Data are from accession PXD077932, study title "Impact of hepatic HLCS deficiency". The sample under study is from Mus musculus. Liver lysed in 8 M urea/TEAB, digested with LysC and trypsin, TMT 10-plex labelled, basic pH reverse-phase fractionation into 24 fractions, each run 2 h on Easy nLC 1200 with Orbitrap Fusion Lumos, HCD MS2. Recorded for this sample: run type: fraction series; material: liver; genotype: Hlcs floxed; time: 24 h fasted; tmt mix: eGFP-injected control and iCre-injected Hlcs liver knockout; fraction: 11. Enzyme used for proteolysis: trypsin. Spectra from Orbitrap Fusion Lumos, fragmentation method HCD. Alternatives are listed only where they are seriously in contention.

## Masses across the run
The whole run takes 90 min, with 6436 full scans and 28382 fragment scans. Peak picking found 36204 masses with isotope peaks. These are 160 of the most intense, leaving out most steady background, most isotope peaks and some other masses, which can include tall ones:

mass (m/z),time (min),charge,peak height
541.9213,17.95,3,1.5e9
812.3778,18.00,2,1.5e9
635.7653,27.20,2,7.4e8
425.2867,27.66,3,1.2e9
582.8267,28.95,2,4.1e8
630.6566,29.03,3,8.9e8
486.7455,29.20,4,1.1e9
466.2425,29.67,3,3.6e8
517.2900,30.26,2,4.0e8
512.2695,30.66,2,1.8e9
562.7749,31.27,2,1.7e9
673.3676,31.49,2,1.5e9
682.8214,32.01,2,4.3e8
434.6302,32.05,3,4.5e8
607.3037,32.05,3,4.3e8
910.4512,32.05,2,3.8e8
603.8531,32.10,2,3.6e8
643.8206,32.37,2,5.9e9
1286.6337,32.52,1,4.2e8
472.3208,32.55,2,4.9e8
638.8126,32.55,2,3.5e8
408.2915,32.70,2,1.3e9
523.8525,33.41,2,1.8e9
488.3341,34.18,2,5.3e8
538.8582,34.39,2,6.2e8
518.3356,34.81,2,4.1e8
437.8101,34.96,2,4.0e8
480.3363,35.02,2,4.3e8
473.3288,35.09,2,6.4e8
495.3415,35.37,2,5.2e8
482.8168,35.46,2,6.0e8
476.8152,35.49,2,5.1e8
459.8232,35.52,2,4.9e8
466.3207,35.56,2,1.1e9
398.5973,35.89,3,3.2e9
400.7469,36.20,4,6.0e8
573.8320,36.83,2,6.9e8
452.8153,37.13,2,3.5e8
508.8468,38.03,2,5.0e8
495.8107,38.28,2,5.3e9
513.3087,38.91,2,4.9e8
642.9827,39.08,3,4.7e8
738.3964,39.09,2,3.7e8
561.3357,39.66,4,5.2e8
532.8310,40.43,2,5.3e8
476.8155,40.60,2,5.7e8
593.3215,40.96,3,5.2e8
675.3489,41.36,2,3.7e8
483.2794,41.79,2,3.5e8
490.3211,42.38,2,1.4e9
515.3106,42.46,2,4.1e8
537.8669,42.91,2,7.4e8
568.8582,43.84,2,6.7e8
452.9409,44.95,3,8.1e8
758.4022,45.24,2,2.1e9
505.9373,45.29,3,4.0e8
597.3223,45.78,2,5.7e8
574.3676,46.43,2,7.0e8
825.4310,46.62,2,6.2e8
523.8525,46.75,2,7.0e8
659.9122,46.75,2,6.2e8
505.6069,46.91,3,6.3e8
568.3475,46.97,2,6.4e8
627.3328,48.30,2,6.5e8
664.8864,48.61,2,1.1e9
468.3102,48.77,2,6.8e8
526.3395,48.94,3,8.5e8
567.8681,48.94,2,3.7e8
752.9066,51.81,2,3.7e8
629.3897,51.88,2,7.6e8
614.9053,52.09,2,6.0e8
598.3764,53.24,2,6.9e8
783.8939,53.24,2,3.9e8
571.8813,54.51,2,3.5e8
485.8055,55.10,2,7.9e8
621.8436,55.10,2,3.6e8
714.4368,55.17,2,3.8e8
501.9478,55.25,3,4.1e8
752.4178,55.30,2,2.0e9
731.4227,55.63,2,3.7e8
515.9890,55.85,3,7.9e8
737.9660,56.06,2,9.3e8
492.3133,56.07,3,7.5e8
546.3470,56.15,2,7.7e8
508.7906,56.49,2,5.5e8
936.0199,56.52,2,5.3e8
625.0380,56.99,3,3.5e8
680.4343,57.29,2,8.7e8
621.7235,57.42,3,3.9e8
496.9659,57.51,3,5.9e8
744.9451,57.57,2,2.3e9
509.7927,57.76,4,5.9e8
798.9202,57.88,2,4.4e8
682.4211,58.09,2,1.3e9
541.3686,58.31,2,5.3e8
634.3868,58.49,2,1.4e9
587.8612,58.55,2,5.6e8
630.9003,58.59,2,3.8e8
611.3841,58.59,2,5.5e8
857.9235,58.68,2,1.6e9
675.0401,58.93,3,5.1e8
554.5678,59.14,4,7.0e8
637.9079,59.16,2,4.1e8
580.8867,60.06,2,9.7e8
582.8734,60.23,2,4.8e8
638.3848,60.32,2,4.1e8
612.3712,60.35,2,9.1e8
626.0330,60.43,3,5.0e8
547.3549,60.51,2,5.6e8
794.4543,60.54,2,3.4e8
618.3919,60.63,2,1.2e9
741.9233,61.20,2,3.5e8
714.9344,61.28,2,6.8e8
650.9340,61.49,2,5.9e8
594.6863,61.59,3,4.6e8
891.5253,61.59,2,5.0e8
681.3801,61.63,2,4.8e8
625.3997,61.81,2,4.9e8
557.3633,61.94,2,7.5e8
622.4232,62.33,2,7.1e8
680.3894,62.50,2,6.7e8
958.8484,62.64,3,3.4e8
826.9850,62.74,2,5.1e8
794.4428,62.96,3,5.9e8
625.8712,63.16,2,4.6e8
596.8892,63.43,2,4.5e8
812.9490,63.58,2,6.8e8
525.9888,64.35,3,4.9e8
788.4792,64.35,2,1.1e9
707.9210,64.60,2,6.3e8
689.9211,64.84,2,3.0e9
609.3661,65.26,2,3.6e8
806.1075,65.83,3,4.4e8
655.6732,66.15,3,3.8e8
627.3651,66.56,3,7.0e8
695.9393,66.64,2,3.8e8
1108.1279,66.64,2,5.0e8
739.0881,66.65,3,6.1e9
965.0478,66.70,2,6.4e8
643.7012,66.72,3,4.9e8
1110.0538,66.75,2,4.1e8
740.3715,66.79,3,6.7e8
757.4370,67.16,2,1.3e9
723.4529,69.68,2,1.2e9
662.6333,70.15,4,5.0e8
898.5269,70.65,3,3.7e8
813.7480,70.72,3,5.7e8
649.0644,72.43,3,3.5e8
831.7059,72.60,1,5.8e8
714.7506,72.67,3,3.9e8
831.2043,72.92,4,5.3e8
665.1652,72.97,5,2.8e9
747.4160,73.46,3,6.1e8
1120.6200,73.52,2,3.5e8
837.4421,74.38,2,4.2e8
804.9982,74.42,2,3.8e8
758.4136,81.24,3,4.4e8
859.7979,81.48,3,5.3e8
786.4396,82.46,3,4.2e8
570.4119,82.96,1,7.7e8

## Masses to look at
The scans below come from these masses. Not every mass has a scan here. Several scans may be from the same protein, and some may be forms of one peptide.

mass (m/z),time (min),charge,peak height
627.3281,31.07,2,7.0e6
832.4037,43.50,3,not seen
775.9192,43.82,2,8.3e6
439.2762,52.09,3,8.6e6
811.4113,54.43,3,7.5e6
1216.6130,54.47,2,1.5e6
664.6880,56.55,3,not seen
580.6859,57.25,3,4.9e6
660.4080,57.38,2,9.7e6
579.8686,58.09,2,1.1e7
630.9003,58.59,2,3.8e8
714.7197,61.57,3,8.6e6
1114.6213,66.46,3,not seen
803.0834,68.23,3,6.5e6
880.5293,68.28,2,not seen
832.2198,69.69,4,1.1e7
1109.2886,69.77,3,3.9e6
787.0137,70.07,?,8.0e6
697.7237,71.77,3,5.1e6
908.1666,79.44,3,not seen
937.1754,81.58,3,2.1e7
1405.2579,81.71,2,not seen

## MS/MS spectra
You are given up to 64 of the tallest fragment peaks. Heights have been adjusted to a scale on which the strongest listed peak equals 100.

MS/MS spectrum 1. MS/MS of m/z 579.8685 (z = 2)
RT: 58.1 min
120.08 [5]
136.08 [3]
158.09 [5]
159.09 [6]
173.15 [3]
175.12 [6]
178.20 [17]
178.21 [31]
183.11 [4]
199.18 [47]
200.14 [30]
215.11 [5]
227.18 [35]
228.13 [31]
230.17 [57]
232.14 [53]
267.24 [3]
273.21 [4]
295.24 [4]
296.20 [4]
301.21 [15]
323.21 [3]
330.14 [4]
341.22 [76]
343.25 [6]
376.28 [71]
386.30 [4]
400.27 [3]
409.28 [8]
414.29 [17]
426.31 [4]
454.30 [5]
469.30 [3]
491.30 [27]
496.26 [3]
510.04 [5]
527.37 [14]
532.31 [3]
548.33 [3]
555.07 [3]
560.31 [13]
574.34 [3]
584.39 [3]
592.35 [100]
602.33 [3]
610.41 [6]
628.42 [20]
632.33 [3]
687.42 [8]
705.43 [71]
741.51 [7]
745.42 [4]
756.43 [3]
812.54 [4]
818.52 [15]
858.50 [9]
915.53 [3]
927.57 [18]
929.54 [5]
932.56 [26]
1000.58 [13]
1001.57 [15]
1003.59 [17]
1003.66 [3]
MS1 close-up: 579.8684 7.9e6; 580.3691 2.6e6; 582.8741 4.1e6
Peaks accounted for: 592.35 is y3; 341.22 is b3; 376.28 is y1; 705.43 is y4; 230.17 is cleaved tag; 199.18 is a2; 227.18 is b2; 228.13 is internal-IN; 200.14 is internal-IN-CO; 491.30 is y2; 932.56 is y6; 818.52 is y5; 687.42 is y4-H2O; 454.30 is b4; 426.31 is a4; 574.34 is y3-H2O; 323.21 is b3-H2O; 915.53 is y6-NH3
Interpretation: IINLLTDK(+229.16)
Reliability: 0.99
Other candidates: none close
From: Lipopolysaccharide-responsive and beige-like anchor protein (Lrba, Q9ESE1)

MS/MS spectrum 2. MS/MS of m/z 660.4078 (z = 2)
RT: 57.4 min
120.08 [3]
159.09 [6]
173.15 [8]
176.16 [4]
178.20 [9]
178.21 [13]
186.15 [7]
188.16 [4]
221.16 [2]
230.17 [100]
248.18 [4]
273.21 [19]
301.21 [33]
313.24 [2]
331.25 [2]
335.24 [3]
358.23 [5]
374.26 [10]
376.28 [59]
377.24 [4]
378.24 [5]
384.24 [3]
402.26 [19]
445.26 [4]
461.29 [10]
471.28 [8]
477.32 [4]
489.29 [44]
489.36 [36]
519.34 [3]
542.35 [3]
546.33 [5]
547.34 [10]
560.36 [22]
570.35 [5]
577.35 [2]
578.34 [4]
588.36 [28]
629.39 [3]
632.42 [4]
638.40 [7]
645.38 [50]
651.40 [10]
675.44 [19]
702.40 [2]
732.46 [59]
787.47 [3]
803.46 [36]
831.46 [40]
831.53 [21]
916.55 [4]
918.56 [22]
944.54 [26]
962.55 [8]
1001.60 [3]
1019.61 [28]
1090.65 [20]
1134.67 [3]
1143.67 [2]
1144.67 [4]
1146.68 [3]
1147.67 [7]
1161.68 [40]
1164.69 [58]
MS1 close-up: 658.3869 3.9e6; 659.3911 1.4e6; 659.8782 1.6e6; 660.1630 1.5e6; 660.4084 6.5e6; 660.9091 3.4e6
Peaks accounted for: 230.17 is cleaved tag; 732.46 is y4; 376.28 is y1; 645.38 is b5; 489.29 is b3; 831.46 is b6; 489.36 is y2; 803.46 is a6; 301.21 is b1; 588.36 is b4; 1019.61 is y7; 944.54 is b7; 560.36 is a4; 918.56 is y6; 831.53 is y5; 273.21 is a1; 675.44 is y3; 402.26 is b2; 461.29 is a3; 651.40 is prec-H2O++; 374.26 is a2; 471.28 is b3-H2O; 159.09 is Imm-W; 570.35 is b4-H2O; 916.55 is a7; 384.24 is b2-H2O; 1001.60 is y7-H2O
Interpretation: (+229.16)-ATSVGWLK(+229.16)
Reliability: 0.99
Other candidates: none close
From: Choline dehydrogenase, mitochondrial (Chdh, Q8BJ64)

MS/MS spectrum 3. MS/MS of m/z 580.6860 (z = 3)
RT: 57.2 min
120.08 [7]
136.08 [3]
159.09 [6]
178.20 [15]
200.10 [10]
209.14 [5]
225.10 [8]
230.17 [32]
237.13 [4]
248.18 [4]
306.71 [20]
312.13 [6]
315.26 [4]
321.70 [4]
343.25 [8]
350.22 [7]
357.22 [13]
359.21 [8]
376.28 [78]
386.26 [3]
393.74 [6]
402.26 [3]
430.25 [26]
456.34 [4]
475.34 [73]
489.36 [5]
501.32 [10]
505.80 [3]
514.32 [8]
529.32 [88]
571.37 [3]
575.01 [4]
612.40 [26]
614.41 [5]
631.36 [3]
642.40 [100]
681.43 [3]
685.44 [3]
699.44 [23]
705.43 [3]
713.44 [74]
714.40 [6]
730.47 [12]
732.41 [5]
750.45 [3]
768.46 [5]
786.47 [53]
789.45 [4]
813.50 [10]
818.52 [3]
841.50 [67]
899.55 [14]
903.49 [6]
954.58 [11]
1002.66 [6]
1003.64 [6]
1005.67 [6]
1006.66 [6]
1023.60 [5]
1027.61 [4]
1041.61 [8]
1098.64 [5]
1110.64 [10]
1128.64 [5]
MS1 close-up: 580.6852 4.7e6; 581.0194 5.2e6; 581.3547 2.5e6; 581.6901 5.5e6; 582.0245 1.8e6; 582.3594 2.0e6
Peaks accounted for: 642.40 is b4; 529.32 is b3; 376.28 is y1; 713.44 is b5; 475.34 is y2; 841.50 is b6; 786.47 is y5; 230.17 is cleaved tag; 430.25 is b2; 612.40 is y3; 699.44 is y4; 306.71 is y3++; 899.55 is y6; 954.58 is b7; 1110.64 is b9-H2O; 813.50 is a6; 501.32 is a3; 200.10 is internal-AQ; 225.10 is internal-SH; 359.21 is b1; 1041.61 is b8; 350.22 is y4++; 393.74 is y5++; 312.13 is internal-SSH; 768.46 is y5-H2O; 209.14 is internal-HV-CO; 1098.64 is y8; 1023.60 is b8-H2O; 614.41 is a4; 1128.64 is b9; 1027.61 is y7; 575.01 is prec-NH3+++; 237.13 is internal-HV; 685.44 is a5; 402.26 is a2; 505.80 is y7-NH3++; 681.43 is y4-H2O
Interpretation: (+229.16)-EAVIAQISSHVK(+229.16)
Reliability: 0.99
Other candidates: none close
From: Disintegrin and metalloproteinase domain-containing protein 10 (Adam10, O35598)

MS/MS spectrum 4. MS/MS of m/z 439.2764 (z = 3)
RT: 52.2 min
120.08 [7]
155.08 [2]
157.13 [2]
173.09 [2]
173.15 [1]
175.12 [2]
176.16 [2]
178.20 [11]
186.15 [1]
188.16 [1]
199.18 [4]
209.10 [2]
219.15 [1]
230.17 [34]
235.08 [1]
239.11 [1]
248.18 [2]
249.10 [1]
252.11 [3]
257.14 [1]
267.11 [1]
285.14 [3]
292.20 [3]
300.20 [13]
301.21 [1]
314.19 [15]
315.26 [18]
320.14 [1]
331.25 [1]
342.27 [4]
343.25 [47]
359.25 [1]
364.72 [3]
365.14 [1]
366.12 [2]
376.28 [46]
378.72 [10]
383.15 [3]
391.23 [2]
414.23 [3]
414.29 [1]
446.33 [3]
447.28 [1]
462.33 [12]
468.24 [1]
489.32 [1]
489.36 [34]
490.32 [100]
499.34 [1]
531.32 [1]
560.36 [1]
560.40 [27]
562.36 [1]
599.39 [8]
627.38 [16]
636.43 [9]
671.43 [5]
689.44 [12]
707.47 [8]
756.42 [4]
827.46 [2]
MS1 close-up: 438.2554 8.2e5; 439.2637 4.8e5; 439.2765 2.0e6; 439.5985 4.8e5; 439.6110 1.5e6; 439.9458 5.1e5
Peaks accounted for: 490.32 is b2; 343.25 is b1; 376.28 is y1; 230.17 is cleaved tag; 489.36 is y2; 560.40 is y3; 315.26 is a1; 627.38 is b3; 314.19 is b3++; 462.33 is a2; 689.44 is y4; 378.72 is b4++; 599.39 is a3; 120.08 is Imm-F; 671.43 is y4-H2O; 756.42 is b4; 414.23 is b5++; 285.14 is internal-FH; 827.46 is b5; 359.25 is y1-NH3; 267.11 is internal-HE; 249.10 is internal-HE-H2O; 257.14 is internal-FH-CO; 239.11 is internal-HE-CO
Interpretation: (+229.16)-IFHEALK(+229.16)
Reliability: 0.99
Other candidates: none close
From: Small ribosomal subunit protein uS7m (Mrps7, Q80X85)

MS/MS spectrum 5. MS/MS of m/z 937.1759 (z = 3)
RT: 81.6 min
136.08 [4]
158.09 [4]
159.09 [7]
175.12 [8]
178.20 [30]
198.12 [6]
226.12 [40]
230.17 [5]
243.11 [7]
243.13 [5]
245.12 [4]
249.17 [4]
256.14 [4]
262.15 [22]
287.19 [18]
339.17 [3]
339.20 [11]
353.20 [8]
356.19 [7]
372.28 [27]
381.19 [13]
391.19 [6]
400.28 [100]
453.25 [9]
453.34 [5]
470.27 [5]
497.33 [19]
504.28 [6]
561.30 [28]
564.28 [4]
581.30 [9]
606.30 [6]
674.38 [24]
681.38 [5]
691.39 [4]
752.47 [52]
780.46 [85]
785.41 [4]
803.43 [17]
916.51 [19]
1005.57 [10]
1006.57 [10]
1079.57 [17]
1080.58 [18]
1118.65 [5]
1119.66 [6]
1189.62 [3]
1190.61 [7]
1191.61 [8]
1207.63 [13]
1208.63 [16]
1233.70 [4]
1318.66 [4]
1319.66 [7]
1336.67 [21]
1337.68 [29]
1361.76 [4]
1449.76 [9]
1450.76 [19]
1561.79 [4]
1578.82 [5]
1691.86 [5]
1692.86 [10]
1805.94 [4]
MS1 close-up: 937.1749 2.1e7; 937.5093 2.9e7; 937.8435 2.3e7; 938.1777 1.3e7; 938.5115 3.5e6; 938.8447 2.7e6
Peaks accounted for: 400.28 is b2; 780.46 is b5; 752.47 is a5; 226.12 is internal-PQ; 1337.68 is y11 13C; 561.30 is y5; 372.28 is a2; 674.38 is y6; 262.15 is y2; 1336.67 is y11; 916.51 is y8; 497.33 is b3; 287.19 is b1; 1080.58 is y9 13C; 1079.57 is y9; 803.43 is y7; 1208.63 is y10 13C; 1207.63 is y10; 381.19 is internal-PPW; 339.20 is internal-PQL; 1006.57 is b7 13C; 1005.57 is b7; 453.25 is internal-PQLN; 1449.76 is y12; 581.30 is internal-PQLNQ; 175.12 is y1; 1191.61 is y10-NH3 13C; 1190.61 is y10-NH3; 243.11 is internal-NQ; 356.19 is internal-QLN; 159.09 is Imm-W; 606.30 is internal-PPWPQ; 198.12 is internal-PQ-CO; 391.19 is y3; 504.28 is y4; 1119.66 is b8 13C; 230.17 is cleaved tag; 243.13 is internal-LE; 1691.86 is y14; 1118.65 is b8; 1318.66 is y11-H2O; 136.08 is Imm-Y; 785.41 is y7-H2O; 158.09 is y1-NH3; 245.12 is y2-NH3; 1189.62 is y10-H2O
Interpretation: (+229.16)-GLPPWPQLNQLEQYLEIGLESR
Reliability: 0.99
Other candidates: none close
From: Carboxylesterase 3B (Ces3b, Q8VCU1)

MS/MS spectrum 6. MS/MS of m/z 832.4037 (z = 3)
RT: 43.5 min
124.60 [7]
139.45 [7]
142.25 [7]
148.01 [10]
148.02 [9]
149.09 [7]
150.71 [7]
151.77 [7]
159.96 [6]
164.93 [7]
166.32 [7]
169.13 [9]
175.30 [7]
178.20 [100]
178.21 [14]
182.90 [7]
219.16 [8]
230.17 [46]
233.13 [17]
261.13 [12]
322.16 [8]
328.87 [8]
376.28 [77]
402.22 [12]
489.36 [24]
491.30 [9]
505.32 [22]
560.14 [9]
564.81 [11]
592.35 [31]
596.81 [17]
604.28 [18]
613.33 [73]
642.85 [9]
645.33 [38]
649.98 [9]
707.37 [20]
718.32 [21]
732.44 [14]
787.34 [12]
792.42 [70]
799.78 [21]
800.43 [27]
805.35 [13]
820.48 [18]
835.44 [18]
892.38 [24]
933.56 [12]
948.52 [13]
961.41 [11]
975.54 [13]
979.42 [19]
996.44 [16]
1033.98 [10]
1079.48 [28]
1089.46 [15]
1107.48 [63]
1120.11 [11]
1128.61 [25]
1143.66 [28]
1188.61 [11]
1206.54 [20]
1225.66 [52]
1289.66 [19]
Peaks accounted for: 376.28 is y1; 613.33 is y9-CH4SO++; 1107.48 is b9; 1225.66 is y9-CH4SO; 230.17 is cleaved tag; 645.33 is y9++; 592.35 is y3; 1079.48 is a9; 1128.61 is y8-CH4SO; 892.38 is b7; 718.32 is b5; 1206.54 is b10; 707.37 is y4; 1289.66 is y9; 979.42 is b8; 604.28 is b4; 835.44 is y5; 596.81 is y8++; 1089.46 is b9-H2O; 948.52 is y6; 805.35 is b6; 402.22 is b2; 787.34 is b6-H2O; 961.41 is b8-H2O; 564.81 is y8-CH4SO++; 491.30 is y2
Interpretation: (+229.16)-GDSDNSSSQVPPM(+15.99)LQDTDK(+229.16)
Reliability: 0.98
Other candidates: none close
From: Protein LYRIC (Mtdh, Q80WJ7)

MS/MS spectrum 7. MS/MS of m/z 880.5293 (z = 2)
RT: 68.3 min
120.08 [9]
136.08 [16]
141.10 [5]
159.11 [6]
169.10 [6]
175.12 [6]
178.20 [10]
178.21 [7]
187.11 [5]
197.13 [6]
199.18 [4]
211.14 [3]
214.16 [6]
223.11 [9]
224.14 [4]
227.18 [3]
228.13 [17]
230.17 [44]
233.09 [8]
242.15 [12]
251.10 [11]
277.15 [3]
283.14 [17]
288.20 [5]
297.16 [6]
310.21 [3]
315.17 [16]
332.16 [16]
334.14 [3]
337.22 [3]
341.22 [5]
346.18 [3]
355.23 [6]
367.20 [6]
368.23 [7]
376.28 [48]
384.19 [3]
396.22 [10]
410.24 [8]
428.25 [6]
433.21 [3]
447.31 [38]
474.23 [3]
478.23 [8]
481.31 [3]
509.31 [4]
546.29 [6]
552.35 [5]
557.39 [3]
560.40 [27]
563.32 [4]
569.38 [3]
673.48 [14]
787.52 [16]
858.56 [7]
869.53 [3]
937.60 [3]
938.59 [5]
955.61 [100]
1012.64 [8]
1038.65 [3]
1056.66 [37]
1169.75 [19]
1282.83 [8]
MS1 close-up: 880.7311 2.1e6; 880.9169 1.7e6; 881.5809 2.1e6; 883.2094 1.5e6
Peaks accounted for: 955.61 is y7; 376.28 is y1; 230.17 is cleaved tag; 447.31 is y2; 1056.66 is y8; 560.40 is y3; 1169.75 is y9; 228.13 is internal-VQ; 283.14 is internal-PAN; 787.52 is y5; 332.16 is b3-H2O; 315.17 is internal-SVQ; 136.08 is Imm-Y; 673.48 is y4; 242.15 is internal-QL; 251.10 is b2; 396.22 is internal-PANL; 223.11 is a2; 233.09 is b2-H2O; 1282.83 is y10; 478.23 is b4; 858.56 is y6; 428.25 is internal-SVQL; 159.11 is internal-SV-CO; 355.23 is internal-QLL; 169.10 is internal-PA; 297.16 is internal-SVQ-H2O; 214.16 is internal-QL-CO; 187.11 is internal-SV; 938.59 is y7-NH3; 341.22 is internal-VQL; 141.10 is internal-PA-CO; 199.18 is internal-LL-CO; 509.31 is internal-PANLL; 384.19 is internal-TPAN; 1038.65 is y8-H2O; 227.18 is internal-LL
Interpretation: YSVQLLTPANLLAK(+229.16)
Reliability: 0.99
Other candidates: none close
From: RuvB-like 1 (Ruvbl1, P60122)

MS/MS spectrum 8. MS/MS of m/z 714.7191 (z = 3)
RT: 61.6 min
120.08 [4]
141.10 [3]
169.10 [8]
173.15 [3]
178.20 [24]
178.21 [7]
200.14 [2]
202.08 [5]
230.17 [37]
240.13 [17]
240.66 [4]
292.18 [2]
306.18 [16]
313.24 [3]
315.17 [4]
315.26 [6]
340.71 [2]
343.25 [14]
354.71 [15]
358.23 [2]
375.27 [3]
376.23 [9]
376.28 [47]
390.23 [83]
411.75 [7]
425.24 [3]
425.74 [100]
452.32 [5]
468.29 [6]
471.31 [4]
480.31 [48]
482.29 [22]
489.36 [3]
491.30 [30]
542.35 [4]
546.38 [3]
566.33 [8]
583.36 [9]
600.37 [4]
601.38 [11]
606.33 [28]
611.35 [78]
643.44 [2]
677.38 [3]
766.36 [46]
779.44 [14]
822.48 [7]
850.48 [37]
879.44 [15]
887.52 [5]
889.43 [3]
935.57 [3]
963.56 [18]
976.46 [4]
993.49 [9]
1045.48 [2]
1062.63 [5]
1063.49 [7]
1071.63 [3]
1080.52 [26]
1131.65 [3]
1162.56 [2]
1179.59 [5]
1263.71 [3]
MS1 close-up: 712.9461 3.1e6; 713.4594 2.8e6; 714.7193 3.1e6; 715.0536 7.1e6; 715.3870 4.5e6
Peaks accounted for: 425.74 is b6++; 390.23 is b5++; 611.35 is b3; 480.31 is b2; 376.28 is y1; 766.36 is y4; 850.48 is b6; 230.17 is cleaved tag; 491.30 is y2; 606.33 is y3; 1080.52 is y7; 482.29 is b7++; 963.56 is b7; 240.13 is internal-PAA; 306.18 is b3++; 879.44 is y5; 354.71 is b4++; 343.25 is b1; 779.44 is b5; 993.49 is y6; 583.36 is a3; 169.10 is internal-PA; 566.33 is b9-H2O++; 1063.49 is y7-NH3; 822.48 is a6; 315.26 is a1; 1179.59 is y8; 202.08 is internal-SN; 452.32 is a2; 1062.63 is b8; 315.17 is internal-SNL; 976.46 is y6-NH3; 240.66 is b2++; 935.57 is a7; 1131.65 is b9-H2O; 141.10 is internal-PA-CO; 1263.71 is b10; 1162.56 is y8-NH3
Interpretation: (+229.16)-IHMPAALVSNLC(+57.02)DDK(+229.16)
Reliability: 0.99
Other candidates: none close
From: Choline dehydrogenase, mitochondrial (Chdh, Q8BJ64)
Probably co-isolated: (+229.16)-QLAPIWDK(+229.16) [z=2] - 471.31 is b2; 542.35 is b3; 677.38 is y3; 887.52 is y5; 1071.63 is y7

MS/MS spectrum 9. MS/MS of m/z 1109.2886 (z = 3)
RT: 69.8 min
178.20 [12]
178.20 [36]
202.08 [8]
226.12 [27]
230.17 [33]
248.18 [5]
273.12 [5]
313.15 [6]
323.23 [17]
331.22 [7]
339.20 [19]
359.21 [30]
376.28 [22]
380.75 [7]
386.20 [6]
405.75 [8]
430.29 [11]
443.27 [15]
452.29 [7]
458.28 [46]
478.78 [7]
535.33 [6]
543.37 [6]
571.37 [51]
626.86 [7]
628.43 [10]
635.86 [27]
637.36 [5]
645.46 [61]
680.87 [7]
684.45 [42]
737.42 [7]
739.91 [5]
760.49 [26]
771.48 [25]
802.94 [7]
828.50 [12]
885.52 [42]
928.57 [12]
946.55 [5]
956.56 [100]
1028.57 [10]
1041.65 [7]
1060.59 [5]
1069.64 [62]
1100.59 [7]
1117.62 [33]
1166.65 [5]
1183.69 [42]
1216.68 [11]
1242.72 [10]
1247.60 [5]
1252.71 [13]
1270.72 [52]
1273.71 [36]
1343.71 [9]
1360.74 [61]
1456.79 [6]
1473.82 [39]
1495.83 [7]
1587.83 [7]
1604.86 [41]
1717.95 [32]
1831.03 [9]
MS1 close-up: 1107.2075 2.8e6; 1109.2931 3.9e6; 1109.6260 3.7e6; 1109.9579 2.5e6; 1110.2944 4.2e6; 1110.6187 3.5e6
Peaks accounted for: 956.56 is b8; 1069.64 is b9; 645.46 is y3; 1360.74 is y11; 1270.72 is b11; 571.37 is b3; 458.28 is b2; 885.52 is b7; 684.45 is b4; 1183.69 is b10; 1604.86 is y13; 1473.82 is y12; 1273.71 is y10; 230.17 is cleaved tag; 1117.62 is y8; 1717.95 is y14; 359.21 is b1; 226.12 is internal-PQ; 760.49 is y4; 771.48 is b5; 376.28 is y1; 339.20 is internal-PQL; 323.23 is y3++; 1252.71 is b11-H2O; 928.57 is a8; 828.50 is b6; 1216.68 is y9; 430.29 is a2; 1242.72 is a11; 1028.57 is y17++; 628.43 is y3-NH3; 1831.03 is y15; 1343.71 is y11-NH3; 202.08 is internal-NS; 380.75 is y4++; 737.42 is y12++; 452.29 is internal-PQLL; 331.22 is a1; 1495.83 is b13; 680.87 is y11++; 1587.83 is y13-NH3; 1041.65 is a9; 802.94 is y13++; 1100.59 is y8-NH3; 543.37 is a3; 313.15 is internal-SPQ; 386.20 is internal-AINS; 1456.79 is y12-NH3; 637.36 is y10++; 946.55 is y6; 1060.59 is y7; 273.12 is internal-SGGA
Interpretation: (+229.16)-EVILSGGAINSPQLLMLSGVGNADDLRK(+229.16)
Reliability: 0.99
Other candidates: none close
From: Choline dehydrogenase, mitochondrial (Chdh, Q8BJ64)

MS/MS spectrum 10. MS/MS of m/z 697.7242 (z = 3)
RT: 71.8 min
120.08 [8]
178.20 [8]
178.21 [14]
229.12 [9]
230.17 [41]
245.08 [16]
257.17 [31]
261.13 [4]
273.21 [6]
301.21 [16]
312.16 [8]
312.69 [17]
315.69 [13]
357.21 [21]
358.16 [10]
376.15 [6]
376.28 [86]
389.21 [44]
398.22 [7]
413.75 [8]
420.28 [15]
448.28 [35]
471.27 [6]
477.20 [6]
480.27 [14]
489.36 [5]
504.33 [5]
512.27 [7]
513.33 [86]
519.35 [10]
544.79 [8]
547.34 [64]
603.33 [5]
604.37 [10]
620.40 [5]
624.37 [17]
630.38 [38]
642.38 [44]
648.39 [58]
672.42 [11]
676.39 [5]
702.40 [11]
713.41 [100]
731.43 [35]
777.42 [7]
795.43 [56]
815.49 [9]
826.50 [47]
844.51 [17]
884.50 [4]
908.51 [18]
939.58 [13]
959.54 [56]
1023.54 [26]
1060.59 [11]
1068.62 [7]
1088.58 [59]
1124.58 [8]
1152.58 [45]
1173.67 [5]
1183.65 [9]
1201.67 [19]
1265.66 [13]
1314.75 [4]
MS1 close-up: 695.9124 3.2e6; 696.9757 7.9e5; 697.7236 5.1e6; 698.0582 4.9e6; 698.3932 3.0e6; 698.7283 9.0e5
Peaks accounted for: 713.41 is y4; 376.28 is y1; 513.33 is y2; 547.34 is b3; 1088.58 is b8-CH4SO; 648.39 is b4; 959.54 is b7-CH4SO; 795.43 is b5; 826.50 is y5; 1152.58 is b8; 642.38 is y3; 230.17 is cleaved tag; 630.38 is b4-H2O; 448.28 is b2; 731.43 is b5-CH4SO; 257.17 is y2++; 1023.54 is b7; 357.21 is y4++; 1201.67 is b9-CH4SO; 908.51 is b6; 312.69 is y3-H2O++; 624.37 is y3-H2O; 844.51 is b6-CH4SO; 245.08 is internal-DE; 301.21 is b1; 420.28 is a2; 1265.66 is b9; 939.58 is y6; 358.16 is internal-LDE; 519.35 is a3; 1183.65 is y8; 229.12 is internal-LD; 413.75 is y5++; 120.08 is Imm-F; 1124.58 is a8; 1068.62 is y7; 777.42 is b5-H2O; 376.15 is internal-M(+15.99)LD; 477.20 is internal-TM(+15.99)LD; 273.21 is a1; 676.39 is prec-CH4SO+++; 620.40 is a4; 261.13 is internal-M(+15.99)L; 1314.75 is b10-CH4SO
Interpretation: (+229.16)-AFVTM(+15.99)LDELLAEHK(+229.16)
Reliability: 0.99
Other candidates: none close
From: Cytochrome P450 (Cyp2d22, Q9JKY7)

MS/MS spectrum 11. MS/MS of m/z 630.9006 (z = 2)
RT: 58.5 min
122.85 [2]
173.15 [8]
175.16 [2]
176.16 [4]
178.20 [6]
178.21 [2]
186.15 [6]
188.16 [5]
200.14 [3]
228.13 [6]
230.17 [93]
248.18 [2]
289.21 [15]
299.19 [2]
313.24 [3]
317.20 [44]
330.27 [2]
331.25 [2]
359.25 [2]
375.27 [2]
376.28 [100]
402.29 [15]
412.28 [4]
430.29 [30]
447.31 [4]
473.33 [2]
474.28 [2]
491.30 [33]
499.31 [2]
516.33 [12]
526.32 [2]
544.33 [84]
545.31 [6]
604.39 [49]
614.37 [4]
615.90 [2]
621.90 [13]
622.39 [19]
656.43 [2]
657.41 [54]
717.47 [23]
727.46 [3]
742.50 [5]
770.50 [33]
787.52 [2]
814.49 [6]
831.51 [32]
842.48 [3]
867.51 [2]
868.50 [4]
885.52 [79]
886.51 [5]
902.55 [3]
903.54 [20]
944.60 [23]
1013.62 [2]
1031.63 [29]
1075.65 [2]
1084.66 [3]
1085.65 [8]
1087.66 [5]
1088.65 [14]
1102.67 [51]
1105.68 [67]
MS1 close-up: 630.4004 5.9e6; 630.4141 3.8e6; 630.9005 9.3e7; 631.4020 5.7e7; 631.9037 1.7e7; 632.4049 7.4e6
Peaks accounted for: 376.28 is y1; 230.17 is cleaved tag; 544.33 is b3; 885.52 is b6; 657.41 is b4; 604.39 is y3; 317.20 is b1; 770.50 is b5; 491.30 is y2; 831.51 is y5; 430.29 is b2; 944.60 is y6; 717.47 is y4; 622.39 is prec-NH3++; 402.29 is a2; 289.21 is a1; 621.90 is prec-H2O++; 516.33 is a3; 228.13 is internal-LN; 814.49 is y5-NH3; 742.50 is a5; 868.50 is b6-NH3; 412.28 is b2-H2O; 200.14 is internal-LN-CO; 867.51 is b6-H2O; 474.28 is y2-NH3; 359.25 is y1-NH3; 526.32 is b3-H2O
Interpretation: (+229.16)-SLNILDK(+229.16)
Reliability: 0.95
Other candidates: none close
From: Carboxylesterase 3B (Ces3b, Q8VCU1) (or a close relative)

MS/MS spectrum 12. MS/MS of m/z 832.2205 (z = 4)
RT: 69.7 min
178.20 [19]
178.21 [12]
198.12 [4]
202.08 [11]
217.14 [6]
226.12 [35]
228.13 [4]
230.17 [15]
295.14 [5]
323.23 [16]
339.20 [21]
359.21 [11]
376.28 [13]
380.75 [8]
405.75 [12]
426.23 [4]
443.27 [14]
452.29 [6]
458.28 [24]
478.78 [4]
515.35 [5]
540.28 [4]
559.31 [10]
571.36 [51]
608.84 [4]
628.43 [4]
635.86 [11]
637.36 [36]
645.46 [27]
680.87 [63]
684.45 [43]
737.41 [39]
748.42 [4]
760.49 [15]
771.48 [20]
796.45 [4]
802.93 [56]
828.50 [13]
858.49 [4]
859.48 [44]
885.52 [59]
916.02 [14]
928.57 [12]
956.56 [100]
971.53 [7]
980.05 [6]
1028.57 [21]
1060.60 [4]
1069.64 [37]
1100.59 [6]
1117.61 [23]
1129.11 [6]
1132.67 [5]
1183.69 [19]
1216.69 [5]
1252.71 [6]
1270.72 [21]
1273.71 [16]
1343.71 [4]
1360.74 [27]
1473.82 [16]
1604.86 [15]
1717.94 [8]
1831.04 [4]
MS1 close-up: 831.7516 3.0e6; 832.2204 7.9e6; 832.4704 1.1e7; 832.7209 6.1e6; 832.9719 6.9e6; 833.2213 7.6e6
The same neutral mass as scan 9, at another charge and at about the same time. Recurring here: scan 9's y11++, y12, y12++, y13, y13++, y14, y15 and y17++.
Peaks accounted for: 956.56 is b8; 680.87 is y11++; 885.52 is b7; 802.93 is y13++; 571.36 is b3; 859.48 is y14++; 684.45 is b4; 737.41 is y12++; 1069.64 is b9; 637.36 is y10++; 226.12 is internal-PQ; 1360.74 is y11; 645.46 is y3; 458.28 is b2; 1117.61 is y8; 1028.57 is y17++; 339.20 is internal-PQL; 1270.72 is b11; 771.48 is b5; 1183.69 is b10; 323.23 is y3++; 1473.82 is y12; 1273.71 is y10; 230.17 is cleaved tag; 1604.86 is y13; 760.49 is y4; 916.02 is y15++; 828.50 is b6; 376.28 is y1; 928.57 is a8; 202.08 is internal-NS; 359.21 is b1; 559.31 is y8++; 1717.94 is y14; 380.75 is y4++; 971.53 is y16-NH3++; 452.29 is internal-PQLL; 1100.59 is y8-NH3; 1252.71 is b11-H2O; 980.05 is y16++; 1129.11 is y19++; 1216.69 is y9; 515.35 is y2-NH3; 628.43 is y3-NH3; 608.84 is y9++; 198.12 is internal-PQ-CO; 1831.04 is y15; 426.23 is internal-SPQL; 858.49 is y5-NH3; 1343.71 is y11-NH3; 1060.60 is y7; 228.13 is internal-IN
Interpretation: (+229.16)-EVILSGGAINSPQLLMLSGVGNADDLRK(+229.16)
Reliability: 0.99
Other candidates: none close
From: Choline dehydrogenase, mitochondrial (Chdh, Q8BJ64)

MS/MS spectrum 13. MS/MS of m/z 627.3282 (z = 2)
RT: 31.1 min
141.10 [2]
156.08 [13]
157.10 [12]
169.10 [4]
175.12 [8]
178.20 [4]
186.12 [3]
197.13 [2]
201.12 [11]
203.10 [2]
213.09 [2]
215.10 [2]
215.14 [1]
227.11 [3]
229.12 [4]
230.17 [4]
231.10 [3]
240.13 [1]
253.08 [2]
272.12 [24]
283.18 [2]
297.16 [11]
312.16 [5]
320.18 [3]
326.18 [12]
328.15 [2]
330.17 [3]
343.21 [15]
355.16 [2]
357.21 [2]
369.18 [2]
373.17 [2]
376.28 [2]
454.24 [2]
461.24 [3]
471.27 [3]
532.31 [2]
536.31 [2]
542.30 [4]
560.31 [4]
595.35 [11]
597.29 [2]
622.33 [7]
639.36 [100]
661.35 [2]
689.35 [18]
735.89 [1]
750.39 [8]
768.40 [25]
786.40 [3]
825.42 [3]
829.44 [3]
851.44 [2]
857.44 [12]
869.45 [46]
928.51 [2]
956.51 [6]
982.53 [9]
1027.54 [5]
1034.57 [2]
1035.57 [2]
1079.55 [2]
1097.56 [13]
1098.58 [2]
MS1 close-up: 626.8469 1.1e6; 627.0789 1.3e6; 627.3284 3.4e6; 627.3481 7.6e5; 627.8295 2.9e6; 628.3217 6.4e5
Peaks accounted for: 639.36 is y6; 869.45 is y8; 768.40 is y7; 272.12 is b3; 343.21 is y3; 1097.56 is y10; 326.18 is y3-NH3; 157.10 is b2; 297.16 is internal-PAQ; 201.12 is internal-DL-CO; 982.53 is y9; 175.12 is y1; 750.39 is y7-H2O; 622.33 is y6-NH3; 312.16 is internal-DLT-H2O; 542.30 is y5; 229.12 is internal-DL; 169.10 is internal-PA; 330.17 is internal-DLT; 320.18 is y6++; 231.10 is internal-TE; 471.27 is y4; 215.10 is internal-VD; 141.10 is internal-PA-CO; 328.15 is internal-TEP; 213.09 is internal-TE-H2O; 203.10 is internal-TE-CO; 197.13 is internal-LT-H2O; 851.44 is y8-H2O; 454.24 is y4-NH3; 597.29 is b6-H2O; 215.14 is internal-LT
Interpretation: GVDLTEPAQPAR
Reliability: 0.99
Other candidates: none close
From: Ras-related protein Rab-5A (Rab5a, Q9CQD1)

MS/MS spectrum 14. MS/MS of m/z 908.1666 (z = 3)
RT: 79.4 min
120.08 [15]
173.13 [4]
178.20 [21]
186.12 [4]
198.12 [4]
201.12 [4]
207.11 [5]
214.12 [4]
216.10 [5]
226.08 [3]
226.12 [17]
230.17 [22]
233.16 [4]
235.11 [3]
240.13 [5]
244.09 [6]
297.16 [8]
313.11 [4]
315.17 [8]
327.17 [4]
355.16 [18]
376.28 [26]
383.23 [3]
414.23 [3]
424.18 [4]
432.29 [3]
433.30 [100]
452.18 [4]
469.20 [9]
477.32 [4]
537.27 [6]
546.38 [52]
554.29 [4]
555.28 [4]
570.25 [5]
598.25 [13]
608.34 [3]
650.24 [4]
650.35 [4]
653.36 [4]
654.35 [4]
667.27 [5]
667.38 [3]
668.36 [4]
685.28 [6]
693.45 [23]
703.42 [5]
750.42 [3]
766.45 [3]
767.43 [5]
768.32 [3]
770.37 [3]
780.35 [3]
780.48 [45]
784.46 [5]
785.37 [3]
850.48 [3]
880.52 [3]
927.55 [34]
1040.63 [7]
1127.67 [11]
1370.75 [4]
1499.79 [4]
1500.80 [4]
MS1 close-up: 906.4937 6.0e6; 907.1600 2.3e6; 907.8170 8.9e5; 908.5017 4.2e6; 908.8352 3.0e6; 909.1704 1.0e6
Peaks accounted for: 433.30 is y2; 546.38 is y3; 780.48 is y5; 927.55 is y6; 376.28 is y1; 693.45 is y4; 230.17 is cleaved tag; 355.16 is internal-PQE; 226.12 is internal-PQ; 120.08 is Imm-F; 598.25 is internal-PQENE; 1127.67 is y8; 469.20 is internal-PQEN; 315.17 is b3; 297.16 is b3-H2O; 1040.63 is y7; 244.09 is internal-EN; 685.28 is internal-PQENES; 216.10 is internal-TN; 767.43 is b8-NH3; 784.46 is b8; 207.11 is internal-FS-CO; 653.36 is b7-H2O; 214.12 is internal-NV; 201.12 is b2; 1500.80 is y11 13C; 327.17 is internal-TPQ; 1499.79 is y11; 1370.75 is y10; 186.12 is internal-NV-CO; 198.12 is internal-PQ-CO; 173.13 is a2; 654.35 is b7-NH3; 226.08 is internal-EN-H2O; 766.45 is b8-H2O; 414.23 is b4; 880.52 is b9-NH3; 235.11 is internal-FS
Interpretation: VTNVGSLLLTPQENESLFSFLGK(+229.16)
Reliability: 0.99
Other candidates: none close
From: Actin nucleation-promoting factor WASL (Wasl, Q91YD9)

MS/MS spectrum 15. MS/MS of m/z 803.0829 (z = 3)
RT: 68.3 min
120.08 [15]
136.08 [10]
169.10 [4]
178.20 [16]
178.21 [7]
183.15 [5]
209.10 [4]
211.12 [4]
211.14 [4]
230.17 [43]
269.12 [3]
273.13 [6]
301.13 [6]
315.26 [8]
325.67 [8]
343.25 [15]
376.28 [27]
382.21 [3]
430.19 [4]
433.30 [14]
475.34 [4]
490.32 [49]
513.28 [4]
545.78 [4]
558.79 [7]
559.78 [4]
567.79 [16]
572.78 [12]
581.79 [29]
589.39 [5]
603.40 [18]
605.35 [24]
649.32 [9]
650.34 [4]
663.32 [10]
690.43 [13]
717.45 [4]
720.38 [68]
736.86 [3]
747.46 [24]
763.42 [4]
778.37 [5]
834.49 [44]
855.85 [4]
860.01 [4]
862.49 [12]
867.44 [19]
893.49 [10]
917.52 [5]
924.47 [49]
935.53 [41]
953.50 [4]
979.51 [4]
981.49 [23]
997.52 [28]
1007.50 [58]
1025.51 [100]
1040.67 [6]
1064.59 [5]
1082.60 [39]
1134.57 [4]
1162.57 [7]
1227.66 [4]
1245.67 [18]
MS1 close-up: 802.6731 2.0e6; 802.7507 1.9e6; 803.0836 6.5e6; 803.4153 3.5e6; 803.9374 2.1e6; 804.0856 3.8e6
Peaks accounted for: 1025.51 is b7; 720.38 is b4; 1007.50 is b7-H2O; 924.47 is b6; 490.32 is b2; 834.49 is y7; 230.17 is cleaved tag; 935.53 is y8; 1082.60 is y9; 581.79 is b8++; 997.52 is a7; 376.28 is y1; 747.46 is y6; 605.35 is b3; 867.44 is b5; 603.40 is y4; 1245.67 is y10; 343.25 is b1; 120.08 is Imm-F; 433.30 is y2; 690.43 is y5; 572.78 is b8-H2O++; 663.32 is b9++; 136.08 is Imm-Y; 315.26 is a1; 1162.57 is b8; 273.13 is internal-HY-CO; 301.13 is internal-HY; 778.37 is b11-H2O++; 1064.59 is y9-H2O; 917.52 is y8-H2O; 1134.57 is a8; 1227.66 is y10-H2O; 736.86 is b10++
Interpretation: (+229.16)-IFDDFGTHYFTSGSLGGK(+229.16)
Reliability: 0.99
Other candidates: none close
From: Complement component C6 (C6, E9Q6D8)

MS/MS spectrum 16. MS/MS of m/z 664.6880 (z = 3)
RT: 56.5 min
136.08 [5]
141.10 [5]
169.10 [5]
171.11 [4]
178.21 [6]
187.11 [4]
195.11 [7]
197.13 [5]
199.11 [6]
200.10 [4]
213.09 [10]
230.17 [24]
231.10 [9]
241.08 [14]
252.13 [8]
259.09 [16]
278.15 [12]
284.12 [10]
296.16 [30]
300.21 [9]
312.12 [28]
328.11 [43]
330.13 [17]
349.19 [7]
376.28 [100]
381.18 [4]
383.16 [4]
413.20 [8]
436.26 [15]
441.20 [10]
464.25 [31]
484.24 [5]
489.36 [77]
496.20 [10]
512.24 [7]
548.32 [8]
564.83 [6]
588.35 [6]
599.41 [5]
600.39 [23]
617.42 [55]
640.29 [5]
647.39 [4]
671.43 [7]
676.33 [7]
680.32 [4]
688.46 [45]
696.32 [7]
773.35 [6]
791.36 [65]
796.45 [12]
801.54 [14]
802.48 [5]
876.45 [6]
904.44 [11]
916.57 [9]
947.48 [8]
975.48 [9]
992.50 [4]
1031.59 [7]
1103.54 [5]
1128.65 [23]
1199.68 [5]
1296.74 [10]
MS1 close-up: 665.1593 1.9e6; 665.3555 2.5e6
Peaks accounted for: 376.28 is y1; 489.36 is y2; 617.42 is y3; 688.46 is y4; 328.11 is internal-PDD; 464.25 is internal-PPTPA; 296.16 is internal-PPT; 312.12 is b3-H2O; 230.17 is cleaved tag; 600.39 is y3-NH3; 1128.65 is y8; 330.13 is b3; 259.09 is b2; 241.08 is b2-H2O; 801.54 is y5; 278.15 is internal-PPT-H2O; 796.45 is y13++; 496.20 is internal-PAPDD; 1296.74 is y10; 284.12 is internal-APD; 441.20 is internal-PDDL; 213.09 is internal-PD; 916.57 is y6; 231.10 is a2; 696.32 is b7; 195.11 is internal-PP; 671.43 is y4-NH3; 512.24 is internal-PDDLA; 1031.59 is y7; 564.83 is y8++; 199.11 is internal-PT; 169.10 is internal-AP; 141.10 is internal-AP-CO; 640.29 is internal-PDDLAQ; 599.41 is y3-H2O; 1199.68 is y9; 383.16 is b4-H2O; 200.10 is internal-AQ; 381.18 is internal-PAPD; 171.11 is internal-PT-CO
Interpretation: EEAAPPTPAPDDLAQLK(+229.16)
Reliability: 0.99
Other candidates: none close
From: Protein LYRIC (Mtdh, Q80WJ7)

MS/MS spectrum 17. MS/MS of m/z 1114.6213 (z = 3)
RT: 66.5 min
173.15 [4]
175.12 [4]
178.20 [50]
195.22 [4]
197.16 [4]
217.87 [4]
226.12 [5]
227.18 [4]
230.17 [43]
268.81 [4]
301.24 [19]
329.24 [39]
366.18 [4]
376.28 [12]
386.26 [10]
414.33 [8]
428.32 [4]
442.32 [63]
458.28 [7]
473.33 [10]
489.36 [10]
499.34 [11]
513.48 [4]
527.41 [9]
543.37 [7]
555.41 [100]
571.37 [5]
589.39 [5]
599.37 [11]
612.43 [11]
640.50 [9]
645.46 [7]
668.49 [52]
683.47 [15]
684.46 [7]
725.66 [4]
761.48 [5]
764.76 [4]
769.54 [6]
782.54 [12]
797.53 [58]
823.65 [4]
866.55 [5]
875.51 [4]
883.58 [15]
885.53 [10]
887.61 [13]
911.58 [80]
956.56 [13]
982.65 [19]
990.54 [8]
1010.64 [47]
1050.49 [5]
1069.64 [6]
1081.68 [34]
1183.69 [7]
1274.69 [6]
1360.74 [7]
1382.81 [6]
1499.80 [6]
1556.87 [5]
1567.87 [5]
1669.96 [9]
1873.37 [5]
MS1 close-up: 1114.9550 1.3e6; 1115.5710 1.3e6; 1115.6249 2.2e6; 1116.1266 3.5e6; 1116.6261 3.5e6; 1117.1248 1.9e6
Against scan 12, this peptide measures about 15.99 Da heavier. Recurring here: that scan's b4, b7, b8, b9, b10, y1, y3 and y11.
Peaks accounted for: 230.17 is cleaved tag; 956.56 is b8; 376.28 is y1; 885.53 is b7; 458.28 is b2; 543.37 is a3; 1183.69 is b10; 645.46 is y3; 684.46 is b4; 1360.74 is y11; 1069.64 is b9; 1556.87 is y13-CH4SO; 571.37 is b3; 875.51 is y5
Interpretation: (+229.16)-EVILSGGAINSPQLLM(+15.99)LSGVGNADDLRK(+229.16)
Reliability: 0.80
Other candidates: (+229.16)-VEILSGGAINSPQLLM(+15.99)LSGVGNADDLRK(+229.16) (0.05)
The order of two neighbouring residues is in doubt.
From: Choline dehydrogenase, mitochondrial (Chdh, Q8BJ64), if the peptide is right

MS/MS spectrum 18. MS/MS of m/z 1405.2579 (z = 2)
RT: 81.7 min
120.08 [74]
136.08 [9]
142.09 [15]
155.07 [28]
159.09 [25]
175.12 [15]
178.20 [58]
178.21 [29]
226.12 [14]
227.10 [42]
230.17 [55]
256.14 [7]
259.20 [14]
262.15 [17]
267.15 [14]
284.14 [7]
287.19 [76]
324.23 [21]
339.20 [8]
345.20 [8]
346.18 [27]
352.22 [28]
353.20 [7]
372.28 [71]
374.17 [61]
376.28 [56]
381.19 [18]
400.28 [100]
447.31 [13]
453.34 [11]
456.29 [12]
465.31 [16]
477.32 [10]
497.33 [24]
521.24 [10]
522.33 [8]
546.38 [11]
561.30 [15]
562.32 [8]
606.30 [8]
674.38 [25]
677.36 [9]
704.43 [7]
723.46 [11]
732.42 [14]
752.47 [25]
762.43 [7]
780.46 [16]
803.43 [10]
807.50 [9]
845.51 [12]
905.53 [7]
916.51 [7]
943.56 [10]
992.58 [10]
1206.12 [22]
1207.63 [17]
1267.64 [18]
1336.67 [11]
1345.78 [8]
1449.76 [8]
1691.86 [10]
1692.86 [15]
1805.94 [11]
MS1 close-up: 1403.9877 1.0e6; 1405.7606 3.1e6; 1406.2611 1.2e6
Same neutral mass as scan 5, at another charge and at about the same time. Shared peaks include that scan's y5, y6, y7, y8, y10, y11, y12 and y14.
Peaks accounted for: 400.28 is b2; 287.19 is b1; 372.28 is a2; 374.17 is y3-NH3; 230.17 is cleaved tag; 674.38 is y6; 752.47 is a5; 159.09 is Imm-W; 497.33 is b3; 381.19 is internal-PPW; 262.15 is y2; 1207.63 is y10; 780.46 is b5; 1692.86 is y14 13C; 561.30 is y5; 175.12 is y1; 259.20 is a1; 1336.67 is y11; 1691.86 is y14; 803.43 is y7; 136.08 is Imm-Y; 339.20 is internal-PQL; 606.30 is internal-PPWPQ; 1449.76 is y12; 916.51 is y8
Interpretation: (+229.16)-GLPPWPQLNQLEQYLEIGLESR
Reliability: 0.99
Other candidates: none close
From: Carboxylesterase 3B (Ces3b, Q8VCU1)

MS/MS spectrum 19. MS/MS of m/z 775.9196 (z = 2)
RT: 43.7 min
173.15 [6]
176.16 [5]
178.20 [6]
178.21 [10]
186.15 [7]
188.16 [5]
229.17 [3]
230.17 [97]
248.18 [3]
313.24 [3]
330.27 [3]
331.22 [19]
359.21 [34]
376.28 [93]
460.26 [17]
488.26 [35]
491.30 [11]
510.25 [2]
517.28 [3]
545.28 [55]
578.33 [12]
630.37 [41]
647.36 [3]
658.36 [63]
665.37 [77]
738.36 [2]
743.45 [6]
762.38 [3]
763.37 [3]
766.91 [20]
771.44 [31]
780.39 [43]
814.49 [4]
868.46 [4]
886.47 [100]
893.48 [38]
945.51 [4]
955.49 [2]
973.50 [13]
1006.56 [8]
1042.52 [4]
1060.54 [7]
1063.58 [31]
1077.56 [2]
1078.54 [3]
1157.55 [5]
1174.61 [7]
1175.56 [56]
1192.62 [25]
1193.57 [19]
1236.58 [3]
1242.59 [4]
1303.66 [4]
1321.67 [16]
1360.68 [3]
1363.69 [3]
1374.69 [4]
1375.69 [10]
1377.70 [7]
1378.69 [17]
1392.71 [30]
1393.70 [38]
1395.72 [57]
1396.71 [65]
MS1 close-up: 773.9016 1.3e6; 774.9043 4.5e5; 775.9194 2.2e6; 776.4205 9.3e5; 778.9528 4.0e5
Peaks accounted for: 886.47 is b6; 230.17 is cleaved tag; 376.28 is y1; 665.37 is y4; 658.36 is b4; 1175.56 is b9; 545.28 is b3; 780.39 is y5; 630.37 is a4; 893.48 is y6; 488.26 is b2; 359.21 is b1; 771.44 is b5; 1063.58 is y8; 1192.62 is y9; 766.91 is prec-H2O++; 331.22 is a1; 460.26 is a2; 973.50 is b7; 578.33 is y3; 491.30 is y2; 1006.56 is y7; 1060.54 is b8; 1174.61 is y9-H2O; 743.45 is a5; 1157.55 is b9-H2O; 868.46 is b6-H2O; 1042.52 is b8-H2O; 945.51 is a7; 517.28 is a3; 762.38 is y5-H2O; 647.36 is y4-H2O; 763.37 is y5-NH3; 955.49 is b7-H2O
Interpretation: (+229.16)-EEGIIDSSDK(+229.16)
Reliability: 0.99
Other candidates: none close
From: Eukaryotic translation initiation factor 5 (Eif5, P59325)

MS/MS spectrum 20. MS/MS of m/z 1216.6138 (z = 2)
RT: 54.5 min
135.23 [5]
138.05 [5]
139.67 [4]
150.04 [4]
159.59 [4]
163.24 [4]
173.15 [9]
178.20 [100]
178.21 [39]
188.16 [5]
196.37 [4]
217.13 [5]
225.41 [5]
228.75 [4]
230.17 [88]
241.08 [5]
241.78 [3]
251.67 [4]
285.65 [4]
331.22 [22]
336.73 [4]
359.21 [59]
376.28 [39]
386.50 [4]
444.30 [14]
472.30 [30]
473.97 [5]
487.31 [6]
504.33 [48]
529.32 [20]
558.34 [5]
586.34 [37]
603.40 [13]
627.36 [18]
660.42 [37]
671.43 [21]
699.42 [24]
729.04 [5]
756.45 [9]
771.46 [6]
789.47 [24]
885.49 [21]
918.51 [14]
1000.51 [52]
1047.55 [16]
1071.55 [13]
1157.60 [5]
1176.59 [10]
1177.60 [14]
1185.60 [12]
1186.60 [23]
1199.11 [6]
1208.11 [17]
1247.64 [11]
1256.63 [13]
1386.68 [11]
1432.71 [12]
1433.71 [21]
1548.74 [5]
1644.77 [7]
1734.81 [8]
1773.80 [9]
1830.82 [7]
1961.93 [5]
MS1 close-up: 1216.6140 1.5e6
Peaks accounted for: 230.17 is cleaved tag; 359.21 is b1; 1000.51 is b8; 504.33 is y2; 376.28 is y1; 586.34 is b4; 660.42 is y4; 472.30 is b2; 789.47 is y5; 699.42 is b5; 331.22 is a1; 885.49 is b7; 671.43 is a5; 1433.71 is y11 13C; 529.32 is b3; 1208.11 is prec-NH3++; 1047.55 is y7; 918.51 is y6; 444.30 is a2; 1177.60 is y8 13C; 603.40 is y3; 1256.63 is b11; 1071.55 is b9; 1432.71 is y11; 1185.60 is b10; 1247.64 is y9; 1176.59 is y8; 756.45 is b6; 771.46 is y5-H2O; 487.31 is y2-NH3; 1157.60 is a10; 558.34 is a4
Interpretation: (+229.16)-ELGGLGEDANAEEEEGVQK(+229.16)
Reliability: 0.99
Other candidates: none close
From: Protein canopy homolog 3 (Cnpy3, Q9DAU1)

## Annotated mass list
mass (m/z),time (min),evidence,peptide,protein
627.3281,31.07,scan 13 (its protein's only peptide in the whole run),GVDLTEPAQPAR,Rab5a (rests on one peptide)
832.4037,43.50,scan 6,(+229.16)-GDSDNSSSQVPPM(+15.99)LQDTDK(+229.16),Mtdh
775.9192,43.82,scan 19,(+229.16)-EEGIIDSSDK(+229.16),Eif5
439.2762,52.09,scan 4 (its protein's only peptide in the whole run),(+229.16)-IFHEALK(+229.16),Mrps7 (rests on one peptide)
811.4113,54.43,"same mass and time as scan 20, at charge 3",(+229.16)-ELGGLGEDANAEEEEGVQK(+229.16),Cnpy3
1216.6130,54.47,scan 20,(+229.16)-ELGGLGEDANAEEEEGVQK(+229.16),Cnpy3
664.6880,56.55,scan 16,EEAAPPTPAPDDLAQLK(+229.16),Mtdh
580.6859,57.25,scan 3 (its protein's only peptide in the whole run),(+229.16)-EAVIAQISSHVK(+229.16),Adam10 (rests on one peptide)
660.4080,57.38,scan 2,(+229.16)-ATSVGWLK(+229.16),Chdh
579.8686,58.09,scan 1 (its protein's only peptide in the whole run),IINLLTDK(+229.16),Lrba (rests on one peptide)
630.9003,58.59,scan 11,(+229.16)-SLNILDK(+229.16),Ces3b (or a close relative)
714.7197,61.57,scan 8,(+229.16)-IHMPAALVSNLC(+57.02)DDK(+229.16),Chdh
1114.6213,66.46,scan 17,(+229.16)-EVILSGGAINSPQLLM(+15.99)LSGVGNADDLRK(+229.16) (uncertain),"Chdh, if the peptide is right"
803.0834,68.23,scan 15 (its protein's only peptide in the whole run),(+229.16)-IFDDFGTHYFTSGSLGGK(+229.16),C6 (rests on one peptide)
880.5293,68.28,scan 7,YSVQLLTPANLLAK(+229.16),Ruvbl1
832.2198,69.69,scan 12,(+229.16)-EVILSGGAINSPQLLMLSGVGNADDLRK(+229.16),Chdh
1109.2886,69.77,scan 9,(+229.16)-EVILSGGAINSPQLLMLSGVGNADDLRK(+229.16),Chdh
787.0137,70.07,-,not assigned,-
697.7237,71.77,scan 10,(+229.16)-AFVTM(+15.99)LDELLAEHK(+229.16),Cyp2d22
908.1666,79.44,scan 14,VTNVGSLLLTPQENESLFSFLGK(+229.16),Wasl
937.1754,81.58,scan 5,(+229.16)-GLPPWPQLNQLEQYLEIGLESR,Ces3b
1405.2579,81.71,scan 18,(+229.16)-GLPPWPQLNQLEQYLEIGLESR,Ces3b

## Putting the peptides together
- Scans 2, 8, 9 and 12: 3 peptides of Choline dehydrogenase, mitochondrial (Chdh, Q8BJ64). These scans cover residues 90-104, 293-320 and 431-438 of its 596 residues. Scan 17 may belong here too.
- Scans 5, 11 and 18: 2 peptides of Carboxylesterase 3B (Ces3b, Q8VCU1). These scans cover residues 355-361 and 513-534 of its 571 residues. 1 of the peptides could also come from a close relative.
- Scans 6 and 16: 2 peptides of Protein LYRIC (Mtdh, Q80WJ7). These scans cover residues 90-106 and 524-542 of its 579 residues.